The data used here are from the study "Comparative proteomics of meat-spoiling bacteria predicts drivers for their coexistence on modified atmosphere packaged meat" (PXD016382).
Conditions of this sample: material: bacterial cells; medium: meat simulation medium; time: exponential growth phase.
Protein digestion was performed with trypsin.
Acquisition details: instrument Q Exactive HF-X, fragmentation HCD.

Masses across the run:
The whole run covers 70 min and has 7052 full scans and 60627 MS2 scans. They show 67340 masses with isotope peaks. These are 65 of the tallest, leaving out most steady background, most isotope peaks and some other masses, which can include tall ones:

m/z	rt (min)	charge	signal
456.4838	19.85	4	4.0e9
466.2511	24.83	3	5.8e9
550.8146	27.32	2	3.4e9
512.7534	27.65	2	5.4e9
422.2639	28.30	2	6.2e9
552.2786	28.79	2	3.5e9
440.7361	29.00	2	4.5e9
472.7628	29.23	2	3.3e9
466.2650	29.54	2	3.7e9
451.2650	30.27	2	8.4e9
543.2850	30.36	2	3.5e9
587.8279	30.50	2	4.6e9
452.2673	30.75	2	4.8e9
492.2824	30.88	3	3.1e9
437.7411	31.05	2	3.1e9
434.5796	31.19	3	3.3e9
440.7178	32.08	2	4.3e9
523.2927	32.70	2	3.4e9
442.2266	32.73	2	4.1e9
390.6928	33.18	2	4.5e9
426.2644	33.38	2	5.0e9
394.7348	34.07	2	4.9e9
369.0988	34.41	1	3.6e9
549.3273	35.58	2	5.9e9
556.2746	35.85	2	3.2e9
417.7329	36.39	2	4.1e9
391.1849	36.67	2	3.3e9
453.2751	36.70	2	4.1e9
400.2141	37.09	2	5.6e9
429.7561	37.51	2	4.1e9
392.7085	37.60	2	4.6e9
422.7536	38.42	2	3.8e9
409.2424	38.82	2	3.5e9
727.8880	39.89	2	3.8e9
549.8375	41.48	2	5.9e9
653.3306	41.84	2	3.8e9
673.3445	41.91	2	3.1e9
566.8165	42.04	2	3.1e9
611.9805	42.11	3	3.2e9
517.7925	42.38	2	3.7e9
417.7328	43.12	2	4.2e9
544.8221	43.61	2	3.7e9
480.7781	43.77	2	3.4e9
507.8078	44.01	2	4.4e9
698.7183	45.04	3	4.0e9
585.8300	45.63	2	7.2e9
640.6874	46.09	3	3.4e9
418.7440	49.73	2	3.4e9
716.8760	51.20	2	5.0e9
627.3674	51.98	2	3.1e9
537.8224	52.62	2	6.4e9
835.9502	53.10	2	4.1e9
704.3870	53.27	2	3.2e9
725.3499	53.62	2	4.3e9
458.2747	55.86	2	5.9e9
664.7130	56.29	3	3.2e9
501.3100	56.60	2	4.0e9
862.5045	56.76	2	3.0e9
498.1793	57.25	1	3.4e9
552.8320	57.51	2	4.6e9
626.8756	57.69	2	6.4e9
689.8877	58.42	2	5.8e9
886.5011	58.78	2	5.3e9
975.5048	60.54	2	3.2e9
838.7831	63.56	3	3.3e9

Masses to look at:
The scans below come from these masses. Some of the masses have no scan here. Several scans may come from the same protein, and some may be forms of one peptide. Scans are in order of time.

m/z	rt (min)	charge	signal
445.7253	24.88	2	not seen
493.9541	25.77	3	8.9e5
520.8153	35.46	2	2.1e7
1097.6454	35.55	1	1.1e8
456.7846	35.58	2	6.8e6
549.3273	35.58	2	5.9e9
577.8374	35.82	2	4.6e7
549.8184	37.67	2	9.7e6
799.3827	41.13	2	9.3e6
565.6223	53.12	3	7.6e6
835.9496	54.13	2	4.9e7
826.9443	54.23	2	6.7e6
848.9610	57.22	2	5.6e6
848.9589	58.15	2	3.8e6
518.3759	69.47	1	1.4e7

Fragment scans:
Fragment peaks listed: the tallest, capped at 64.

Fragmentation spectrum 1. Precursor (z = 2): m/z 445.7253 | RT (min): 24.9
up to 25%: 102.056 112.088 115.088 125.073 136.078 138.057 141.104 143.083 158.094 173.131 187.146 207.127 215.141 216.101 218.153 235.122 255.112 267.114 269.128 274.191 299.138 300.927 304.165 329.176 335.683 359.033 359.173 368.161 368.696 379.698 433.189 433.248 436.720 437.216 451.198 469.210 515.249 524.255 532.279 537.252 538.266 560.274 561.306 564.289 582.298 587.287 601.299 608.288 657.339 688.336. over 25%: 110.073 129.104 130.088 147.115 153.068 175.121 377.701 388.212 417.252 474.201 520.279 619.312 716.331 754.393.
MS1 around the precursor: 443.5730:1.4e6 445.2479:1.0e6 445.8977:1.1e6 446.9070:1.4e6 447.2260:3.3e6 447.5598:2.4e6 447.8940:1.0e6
Proposed peptides: {"DRSDIER": "99%"}
Source protein: Elongation factor Tu (tuf, A0AB35FZS1)
Interpreted peaks: [(175.121, "y1"), (304.165, "y2"), (417.252, "y3"), (532.279, "y4"), (619.312, "y5"), (388.212, "y6++"), (359.173, "b3"), (474.201, "b4"), (587.287, "b5"), (716.331, "b6"), (158.094, "y1-NH3"), (515.249, "y4-NH3"), (601.299, "y5-H2O"), (379.698, "y6-NH3++"), (255.112, "b2-NH3"), (688.336, "a6"), (436.720, "parent-H2O++"), (437.216, "parent-NH3++"), (102.056, "immonium E"), (112.088, "immonium R-NH3")]

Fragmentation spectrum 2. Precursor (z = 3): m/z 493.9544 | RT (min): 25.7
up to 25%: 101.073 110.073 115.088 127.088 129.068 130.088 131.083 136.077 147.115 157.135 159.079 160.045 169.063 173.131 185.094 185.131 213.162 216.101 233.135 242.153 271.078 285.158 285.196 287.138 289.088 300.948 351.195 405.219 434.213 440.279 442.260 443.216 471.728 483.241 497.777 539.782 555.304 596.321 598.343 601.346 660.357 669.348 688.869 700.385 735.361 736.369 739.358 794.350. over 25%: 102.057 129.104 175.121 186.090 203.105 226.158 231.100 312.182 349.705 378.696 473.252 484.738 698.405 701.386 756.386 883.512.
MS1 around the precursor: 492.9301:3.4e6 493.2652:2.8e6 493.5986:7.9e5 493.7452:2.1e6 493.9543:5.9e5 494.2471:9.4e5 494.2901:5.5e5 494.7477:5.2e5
Proposed peptides: {"GQVLAQP(ox)GSIKTHK": "35%", "anything else": "65%"}
Source protein: Elongation factor Tu (tuf, A0AB35FZS1), if the peptide is right
Interpreted peaks: [(147.115, "y1"), (883.512, "y8"), (442.260, "y8++"), (186.090, "b2"), (285.158, "b3"), (129.104, "y1-H2O"), (130.088, "y1-NH3"), (497.777, "y9-NH3++"), (169.063, "b2-NH3"), (101.073, "immonium Q"), (110.073, "immonium H")]

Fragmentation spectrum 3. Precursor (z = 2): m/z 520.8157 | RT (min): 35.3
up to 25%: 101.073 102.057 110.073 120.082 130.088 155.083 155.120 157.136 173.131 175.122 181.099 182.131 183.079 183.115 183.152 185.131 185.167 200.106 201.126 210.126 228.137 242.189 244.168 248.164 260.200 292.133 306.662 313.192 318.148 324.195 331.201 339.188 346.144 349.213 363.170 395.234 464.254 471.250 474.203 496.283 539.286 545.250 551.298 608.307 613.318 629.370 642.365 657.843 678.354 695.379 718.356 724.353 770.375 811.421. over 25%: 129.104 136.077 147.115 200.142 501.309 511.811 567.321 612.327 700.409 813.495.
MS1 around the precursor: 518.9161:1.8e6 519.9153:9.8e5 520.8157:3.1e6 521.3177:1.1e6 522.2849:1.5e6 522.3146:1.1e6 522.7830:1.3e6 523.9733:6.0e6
Proposed peptides: {"QVLAQPGSIK": "99%"}
Source protein: Elongation factor Tu (tuf, A0AB35FZS1)
Interpreted peaks: [(147.115, "y1"), (260.200, "y2"), (501.309, "y5"), (629.370, "y6"), (700.409, "y7"), (813.495, "y8"), (228.137, "b2"), (129.104, "y1-H2O"), (130.088, "y1-NH3"), (242.189, "y2-H2O"), (210.126, "b2-H2O"), (324.195, "b3-NH3"), (395.234, "b4-NH3"), (101.073, "a1"), (200.142, "a2"), (511.811, "parent-H2O++"), (313.192, "int(LAQ)")]

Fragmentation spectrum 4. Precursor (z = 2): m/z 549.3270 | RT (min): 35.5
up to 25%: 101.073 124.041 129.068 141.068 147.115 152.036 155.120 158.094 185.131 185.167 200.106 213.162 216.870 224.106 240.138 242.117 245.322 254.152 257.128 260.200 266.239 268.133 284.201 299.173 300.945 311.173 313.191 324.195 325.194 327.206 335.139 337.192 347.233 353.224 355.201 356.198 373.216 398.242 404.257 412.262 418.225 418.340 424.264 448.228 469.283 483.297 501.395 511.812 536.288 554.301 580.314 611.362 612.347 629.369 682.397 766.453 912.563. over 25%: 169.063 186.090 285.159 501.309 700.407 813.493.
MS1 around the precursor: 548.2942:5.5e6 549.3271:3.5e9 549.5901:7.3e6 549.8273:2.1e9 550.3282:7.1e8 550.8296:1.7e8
Against scan 3, this peptide measures about 57.02 Da heavier. Shared peaks include scan 3's y1, y2, y5, y6, y7 and y8. Moved by the same mass: that scan's b2 to 285.159 (b3 here).
Proposed peptides: {"GQVLAQPGSIK": "99%"}
Source protein: Elongation factor Tu (tuf, A0AB35FZS1)
Interpreted peaks: [(147.115, "y1"), (260.200, "y2"), (347.233, "y3"), (404.257, "y4"), (501.309, "y5"), (629.369, "y6"), (700.407, "y7"), (813.493, "y8"), (912.563, "y9"), (186.090, "b2"), (285.159, "b3"), (398.242, "b4"), (469.283, "b5"), (483.297, "y5-H2O"), (611.362, "y6-H2O"), (612.347, "y6-NH3"), (682.397, "y7-H2O"), (511.812, "y10-H2O++"), (169.063, "b2-NH3"), (268.133, "b3-NH3"), (580.314, "b6-NH3"), (158.094, "a2"), (185.131, "int(LA)"), (185.167, "int(VL-CO)"), (200.106, "int(AQ)"), (213.162, "int(VL)"), (224.106, "int(PGS-H2O)"), (242.117, "int(PGS)"), (284.201, "int(VLA)"), (313.191, "int(LAQ)"), (355.201, "int(PGSI)"), (412.262, "int(QVLA)"), (101.073, "immonium Q")]

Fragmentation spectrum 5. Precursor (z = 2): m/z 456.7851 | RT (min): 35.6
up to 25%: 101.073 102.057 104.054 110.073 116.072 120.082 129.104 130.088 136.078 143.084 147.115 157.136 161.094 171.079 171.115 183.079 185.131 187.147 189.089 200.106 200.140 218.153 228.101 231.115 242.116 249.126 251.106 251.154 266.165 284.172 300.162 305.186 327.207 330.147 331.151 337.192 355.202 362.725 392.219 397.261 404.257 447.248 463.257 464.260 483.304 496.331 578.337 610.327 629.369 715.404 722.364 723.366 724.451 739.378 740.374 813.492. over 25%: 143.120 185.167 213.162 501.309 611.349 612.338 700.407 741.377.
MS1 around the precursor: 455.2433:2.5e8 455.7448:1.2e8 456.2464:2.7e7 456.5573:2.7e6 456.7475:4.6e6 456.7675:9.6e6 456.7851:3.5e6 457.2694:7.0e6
Compared with scan 3, the neutral mass is about 128.06 Da lighter. The peaks in common include scan 3's y1, y5, y6, y7 and y8.
Proposed peptides: {"VLAQPGSIK": "99%"}
Source protein: Elongation factor Tu (tuf, A0AB35FZS1)
Interpreted peaks: [(147.115, "y1"), (404.257, "y4"), (501.309, "y5"), (629.369, "y6"), (700.407, "y7"), (813.492, "y8"), (213.162, "b2"), (129.104, "y1-H2O"), (130.088, "y1-NH3"), (612.338, "y6-NH3"), (185.167, "a2"), (157.136, "int(LA-CO)"), (185.131, "int(LA)"), (200.106, "int(AQ)"), (242.116, "int(PGS)"), (355.202, "int(PGSI)"), (101.073, "immonium Q")]

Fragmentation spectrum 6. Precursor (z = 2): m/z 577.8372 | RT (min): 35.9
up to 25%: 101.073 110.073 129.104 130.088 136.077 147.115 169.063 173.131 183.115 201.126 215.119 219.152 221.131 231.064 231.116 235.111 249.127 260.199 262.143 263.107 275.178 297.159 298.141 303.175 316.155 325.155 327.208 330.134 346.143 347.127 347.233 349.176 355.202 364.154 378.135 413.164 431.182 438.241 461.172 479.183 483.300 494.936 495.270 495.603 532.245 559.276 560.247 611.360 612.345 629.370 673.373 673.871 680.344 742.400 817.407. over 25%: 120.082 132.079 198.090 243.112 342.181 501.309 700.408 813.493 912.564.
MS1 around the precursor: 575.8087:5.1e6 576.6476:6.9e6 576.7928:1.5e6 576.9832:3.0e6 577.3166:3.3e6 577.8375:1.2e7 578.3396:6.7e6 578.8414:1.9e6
Compared with scan 4, this peptide measures about 57.02 Da heavier. Recurring here: that scan's y1, y2, y3, y5, y6, y7, y8 and y9. Moved by the same mass: that scan's b2 to 243.112, b3 to 342.181.
Proposed peptides: {"(cam)-GQVLAQPGSIK": "65%", "anything else": "35%"}
Source protein: Elongation factor Tu (tuf, A0AB35FZS1), if the peptide is right
Interpreted peaks: [(147.115, "y1"), (260.199, "y2"), (347.233, "y3"), (501.309, "y5"), (629.370, "y6"), (700.408, "y7"), (813.493, "y8"), (912.564, "y9"), (243.112, "b2"), (342.181, "b3"), (129.104, "y1-H2O"), (130.088, "y1-NH3"), (483.300, "y5-H2O"), (611.360, "y6-H2O"), (612.345, "y6-NH3"), (325.155, "b3-NH3"), (438.241, "b4-NH3"), (215.119, "a2"), (173.131, "int(SI-CO)"), (183.115, "int(SI-H2O)"), (201.126, "int(SI)"), (297.159, "int(AQP)"), (355.202, "int(PGSI)"), (101.073, "immonium Q")]

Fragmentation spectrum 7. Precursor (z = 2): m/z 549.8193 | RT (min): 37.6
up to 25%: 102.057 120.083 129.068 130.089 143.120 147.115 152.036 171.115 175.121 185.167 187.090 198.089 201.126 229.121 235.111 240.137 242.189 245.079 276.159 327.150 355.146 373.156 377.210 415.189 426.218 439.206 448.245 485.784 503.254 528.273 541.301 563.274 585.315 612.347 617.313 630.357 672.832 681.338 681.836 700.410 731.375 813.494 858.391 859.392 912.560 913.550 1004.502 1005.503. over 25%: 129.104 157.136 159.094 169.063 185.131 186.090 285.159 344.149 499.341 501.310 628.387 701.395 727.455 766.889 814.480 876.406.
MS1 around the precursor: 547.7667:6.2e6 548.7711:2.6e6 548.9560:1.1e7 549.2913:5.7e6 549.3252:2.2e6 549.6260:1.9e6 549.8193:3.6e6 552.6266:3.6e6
Compared with scan 4, this peptide measures about 0.98 Da heavier. The peaks in common include scan 4's b2, b3, y1 and y5. Moved by the same mass: scan 4's y6 to 630.357, y7 to 701.395, y8 to 814.480, y9 to 913.550.
Proposed peptides: {"GQVLAQ(deam)PGSIK": "99%"}
Source protein: Elongation factor Tu (tuf, A0AB35FZS1)
Interpreted peaks: [(147.115, "y1"), (501.310, "y5"), (630.357, "y6"), (701.395, "y7"), (814.480, "y8"), (913.550, "y9"), (186.090, "b2"), (285.159, "b3"), (129.104, "y1-H2O"), (130.089, "y1-NH3"), (242.189, "y2-H2O"), (612.347, "y6-H2O"), (169.063, "b2-NH3"), (541.301, "parent-NH3++")]

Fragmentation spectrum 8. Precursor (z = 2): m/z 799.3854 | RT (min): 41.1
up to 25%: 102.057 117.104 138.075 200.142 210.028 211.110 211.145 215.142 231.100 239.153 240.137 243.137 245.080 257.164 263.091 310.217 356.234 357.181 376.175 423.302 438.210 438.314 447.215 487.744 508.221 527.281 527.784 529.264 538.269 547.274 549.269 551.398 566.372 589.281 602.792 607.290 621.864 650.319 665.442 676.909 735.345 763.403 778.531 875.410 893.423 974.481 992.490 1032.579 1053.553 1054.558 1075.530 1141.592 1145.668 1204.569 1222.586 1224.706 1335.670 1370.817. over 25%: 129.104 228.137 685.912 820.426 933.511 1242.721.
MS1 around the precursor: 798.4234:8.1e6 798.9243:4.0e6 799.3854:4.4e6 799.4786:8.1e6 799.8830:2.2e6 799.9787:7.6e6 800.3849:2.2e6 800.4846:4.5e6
Proposed peptides: not identified

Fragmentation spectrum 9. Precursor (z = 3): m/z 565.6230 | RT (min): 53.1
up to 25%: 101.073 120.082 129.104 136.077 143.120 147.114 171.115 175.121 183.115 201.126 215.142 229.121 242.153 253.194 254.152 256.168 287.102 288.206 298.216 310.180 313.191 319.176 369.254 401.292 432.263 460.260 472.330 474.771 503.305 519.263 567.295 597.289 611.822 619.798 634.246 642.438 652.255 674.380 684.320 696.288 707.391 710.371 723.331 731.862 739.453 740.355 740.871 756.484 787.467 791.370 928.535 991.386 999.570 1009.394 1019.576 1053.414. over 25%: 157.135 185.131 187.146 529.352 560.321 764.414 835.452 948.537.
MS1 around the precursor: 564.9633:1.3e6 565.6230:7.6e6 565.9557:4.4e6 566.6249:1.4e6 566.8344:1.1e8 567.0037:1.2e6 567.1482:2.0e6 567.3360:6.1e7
Proposed peptides: {"TLEEAQAGDNIGALLR plus an aluminium ion in place of three protons (+23.958 Da), site not determined": "90%"}
Source protein: Elongation factor Tu (tuf, A0AB35FZS1)
Interpreted peaks: [(175.121, "y1"), (288.206, "y2"), (401.292, "y3"), (472.330, "y4"), (529.352, "y5"), (642.438, "y6"), (756.484, "y7"), (928.535, "y9"), (999.570, "y10"), (215.142, "b2"), (696.288, "b6"), (1053.414, "b10"), (739.453, "y7-NH3"), (731.862, "y14-H2O++"), (187.146, "a2"), (242.153, "int(IGA)"), (287.102, "int(GDN)"), (298.216, "int(ALL)"), (101.073, "immonium Q")]

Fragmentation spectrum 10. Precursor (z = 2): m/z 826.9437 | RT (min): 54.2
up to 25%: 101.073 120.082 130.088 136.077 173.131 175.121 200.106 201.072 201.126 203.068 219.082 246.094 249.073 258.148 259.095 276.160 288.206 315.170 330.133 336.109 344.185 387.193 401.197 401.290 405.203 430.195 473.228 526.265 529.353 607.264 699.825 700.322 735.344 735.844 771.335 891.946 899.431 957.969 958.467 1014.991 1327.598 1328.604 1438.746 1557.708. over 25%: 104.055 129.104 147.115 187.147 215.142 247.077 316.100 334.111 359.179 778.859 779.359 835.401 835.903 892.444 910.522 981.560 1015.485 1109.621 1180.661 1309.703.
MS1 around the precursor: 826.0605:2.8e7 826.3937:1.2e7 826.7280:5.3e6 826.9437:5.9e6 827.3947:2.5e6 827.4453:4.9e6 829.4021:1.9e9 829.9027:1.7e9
Against scan 9, the neutral mass is about 41.97 Da lighter. Shared peaks include scan 9's b2, y1, y2, y3 and y5.
Proposed peptides: {"TLEEAQAGD(-h2o)NIGALLR": "85%", "anything else": "15%"}
Source protein: Elongation factor Tu (tuf, A0AB35FZS1)
Interpreted peaks: [(175.121, "y1"), (288.206, "y2"), (401.290, "y3"), (529.353, "y5"), (910.522, "y9"), (981.560, "y10"), (1109.621, "y11"), (1180.661, "y12"), (1309.703, "y13"), (1438.746, "y14"), (215.142, "b2"), (344.185, "b3"), (473.228, "b4"), (187.147, "a2"), (330.133, "int(EEA)"), (101.073, "immonium Q")]

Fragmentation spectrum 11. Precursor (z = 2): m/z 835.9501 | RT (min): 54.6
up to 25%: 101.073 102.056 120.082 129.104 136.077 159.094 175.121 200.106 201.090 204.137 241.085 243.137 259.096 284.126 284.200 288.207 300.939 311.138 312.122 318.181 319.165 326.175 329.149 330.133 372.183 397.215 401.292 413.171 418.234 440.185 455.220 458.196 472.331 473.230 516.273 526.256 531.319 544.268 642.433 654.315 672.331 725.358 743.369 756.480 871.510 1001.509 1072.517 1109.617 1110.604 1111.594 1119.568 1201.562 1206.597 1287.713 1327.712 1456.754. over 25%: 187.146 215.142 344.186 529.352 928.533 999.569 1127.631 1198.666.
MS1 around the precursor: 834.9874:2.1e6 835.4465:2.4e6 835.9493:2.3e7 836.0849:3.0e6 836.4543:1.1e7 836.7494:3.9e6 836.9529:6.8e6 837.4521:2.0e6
Against scan 10, this peptide measures about 18.01 Da heavier. The peaks in common include that scan's b2, b3, b4, y1, y2, y3 and y5. Moved by the same mass: scan 10's y9 to 928.533, y10 to 999.569, y11 to 1127.631, y12 to 1198.666, y13 to 1327.712.
Proposed peptides: {"TLEEAQAGDNIGALLR": "99%"}
Source protein: Elongation factor Tu (tuf, A0AB35FZS1)
Interpreted peaks: [(175.121, "y1"), (288.207, "y2"), (401.292, "y3"), (472.331, "y4"), (529.352, "y5"), (642.433, "y6"), (756.480, "y7"), (871.510, "y8"), (928.533, "y9"), (999.569, "y10"), (1127.631, "y11"), (1198.666, "y12"), (1327.712, "y13"), (1456.754, "y14"), (215.142, "b2"), (344.186, "b3"), (473.230, "b4"), (544.268, "b5"), (672.331, "b6"), (743.369, "b7"), (1109.617, "y11-H2O"), (1110.604, "y11-NH3"), (326.175, "b3-H2O"), (455.220, "b4-H2O"), (526.256, "b5-H2O"), (654.315, "b6-H2O"), (725.358, "b7-H2O"), (187.146, "a2"), (516.273, "a5"), (200.106, "int(AQ)"), (201.090, "int(EA)"), (241.085, "int(EE-H2O)"), (243.137, "int(LE)"), (259.096, "int(EE)"), (311.138, "int(EAQ-H2O)"), (312.122, "int(EEA-H2O)"), (329.149, "int(EAQ)"), (330.133, "int(EEA)"), (372.183, "int(LEE)"), (458.196, "int(EEAQ)"), (101.073, "immonium Q"), (102.056, "immonium E")]

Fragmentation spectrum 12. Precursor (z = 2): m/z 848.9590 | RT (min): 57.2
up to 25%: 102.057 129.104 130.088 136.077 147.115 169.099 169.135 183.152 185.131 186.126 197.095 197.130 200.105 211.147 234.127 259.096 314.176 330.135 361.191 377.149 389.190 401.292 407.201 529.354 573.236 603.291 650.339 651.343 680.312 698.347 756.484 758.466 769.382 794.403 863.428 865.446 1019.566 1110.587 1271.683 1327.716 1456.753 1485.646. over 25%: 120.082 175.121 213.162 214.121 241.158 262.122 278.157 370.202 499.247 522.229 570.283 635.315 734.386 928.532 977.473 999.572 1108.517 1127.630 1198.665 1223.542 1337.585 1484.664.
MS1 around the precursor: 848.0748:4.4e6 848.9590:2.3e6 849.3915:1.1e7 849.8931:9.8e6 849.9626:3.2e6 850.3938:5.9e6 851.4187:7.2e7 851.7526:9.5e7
Relative to scan 11, this peptide measures about 26.02 Da heavier. Recurring here: scan 11's y5, y7, y9, y10, y11, y12, y13 and y14. Moved by the same mass: that scan's b2 to 241.158, b3 to 370.202, b4 to 499.247, b5 to 570.283, b6 to 698.347.
Proposed peptides: {"(+26)-TLEEAQAGDNIGALLR": "80%", "anything else": "20%"}
Source protein: Elongation factor Tu (tuf, A0AB35FZS1), if the peptide is right
Interpreted peaks: [(175.121, "y1"), (401.292, "y3"), (529.354, "y5"), (756.484, "y7"), (928.532, "y9"), (999.572, "y10"), (1127.630, "y11"), (1198.665, "y12"), (1327.716, "y13"), (1456.753, "y14"), (241.158, "b2"), (370.202, "b3"), (499.247, "b4"), (570.283, "b5"), (698.347, "b6"), (769.382, "b7"), (213.162, "a2"), (330.135, "int(EEA)"), (102.057, "immonium E")]

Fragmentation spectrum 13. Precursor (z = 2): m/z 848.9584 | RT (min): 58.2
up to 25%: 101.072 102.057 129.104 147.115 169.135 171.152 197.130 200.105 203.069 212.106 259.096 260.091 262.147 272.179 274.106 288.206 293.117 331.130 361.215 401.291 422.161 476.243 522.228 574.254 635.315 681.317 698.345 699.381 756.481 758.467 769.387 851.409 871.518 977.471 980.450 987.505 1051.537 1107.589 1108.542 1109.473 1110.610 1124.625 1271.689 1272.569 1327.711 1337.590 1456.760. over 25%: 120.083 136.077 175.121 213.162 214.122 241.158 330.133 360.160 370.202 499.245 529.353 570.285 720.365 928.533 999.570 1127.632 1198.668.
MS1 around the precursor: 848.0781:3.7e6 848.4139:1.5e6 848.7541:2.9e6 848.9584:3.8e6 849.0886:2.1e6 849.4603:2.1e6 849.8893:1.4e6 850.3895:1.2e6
Relative to scan 11, the neutral mass is about 26.02 Da heavier. The peaks in common include scan 11's y7, y8, y9, y10, y11, y12, y13 and y14. Shifted by that mass: scan 11's b2 to 241.158, b3 to 370.202, b4 to 499.245, b5 to 570.285, b6 to 698.345.
Proposed peptides: {"(+26)-TLEEAQAGDNIGALLR": "80%", "anything else": "20%"}
Source protein: Elongation factor Tu (tuf, A0AB35FZS1), if the peptide is right
Interpreted peaks: [(175.121, "y1"), (288.206, "y2"), (401.291, "y3"), (529.353, "y5"), (756.481, "y7"), (871.518, "y8"), (928.533, "y9"), (999.570, "y10"), (1127.632, "y11"), (1198.668, "y12"), (1327.711, "y13"), (1456.760, "y14"), (241.158, "b2"), (370.202, "b3"), (499.245, "b4"), (570.285, "b5"), (698.345, "b6"), (769.387, "b7"), (1110.610, "y11-NH3"), (720.365, "y14-NH3++"), (681.317, "b6-NH3"), (213.162, "a2"), (200.105, "int(AQ)"), (259.096, "int(EE)"), (330.133, "int(EEA)"), (101.072, "immonium Q"), (102.057, "immonium E")]

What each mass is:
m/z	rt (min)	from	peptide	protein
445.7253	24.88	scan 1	DRSDIER	tuf
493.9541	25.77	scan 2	GQVLAQP(ox)GSIKTHK (only a guess)	tuf, if the peptide is right
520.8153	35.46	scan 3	QVLAQPGSIK	tuf
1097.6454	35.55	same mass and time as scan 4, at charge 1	GQVLAQPGSIK	tuf
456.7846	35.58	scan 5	VLAQPGSIK	tuf
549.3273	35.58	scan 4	GQVLAQPGSIK	tuf
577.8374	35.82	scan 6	(cam)-GQVLAQPGSIK (uncertain)	tuf, if the peptide is right
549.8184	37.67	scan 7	GQVLAQ(deam)PGSIK	tuf
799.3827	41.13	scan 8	unlabelled	-
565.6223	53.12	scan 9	TLEEAQAGDNIGALLR plus an aluminium ion in place of three protons (+23.958 Da), site not determined	tuf
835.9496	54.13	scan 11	TLEEAQAGDNIGALLR	tuf
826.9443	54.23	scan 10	TLEEAQAGD(-h2o)NIGALLR	tuf
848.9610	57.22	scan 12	(+26)-TLEEAQAGDNIGALLR (uncertain)	tuf, if the peptide is right
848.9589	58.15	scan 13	(+26)-TLEEAQAGDNIGALLR (uncertain)	tuf, if the peptide is right
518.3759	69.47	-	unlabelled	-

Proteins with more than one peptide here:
- Scans 1, 3, 4, 5, 7, 9, 10 and 11: 5 peptides of Elongation factor Tu (tuf, A0AB35FZS1). These scans cover residues 266-281 and 284-301 of its 395 residues. Scans 2, 6, 12 and 13 may belong here too.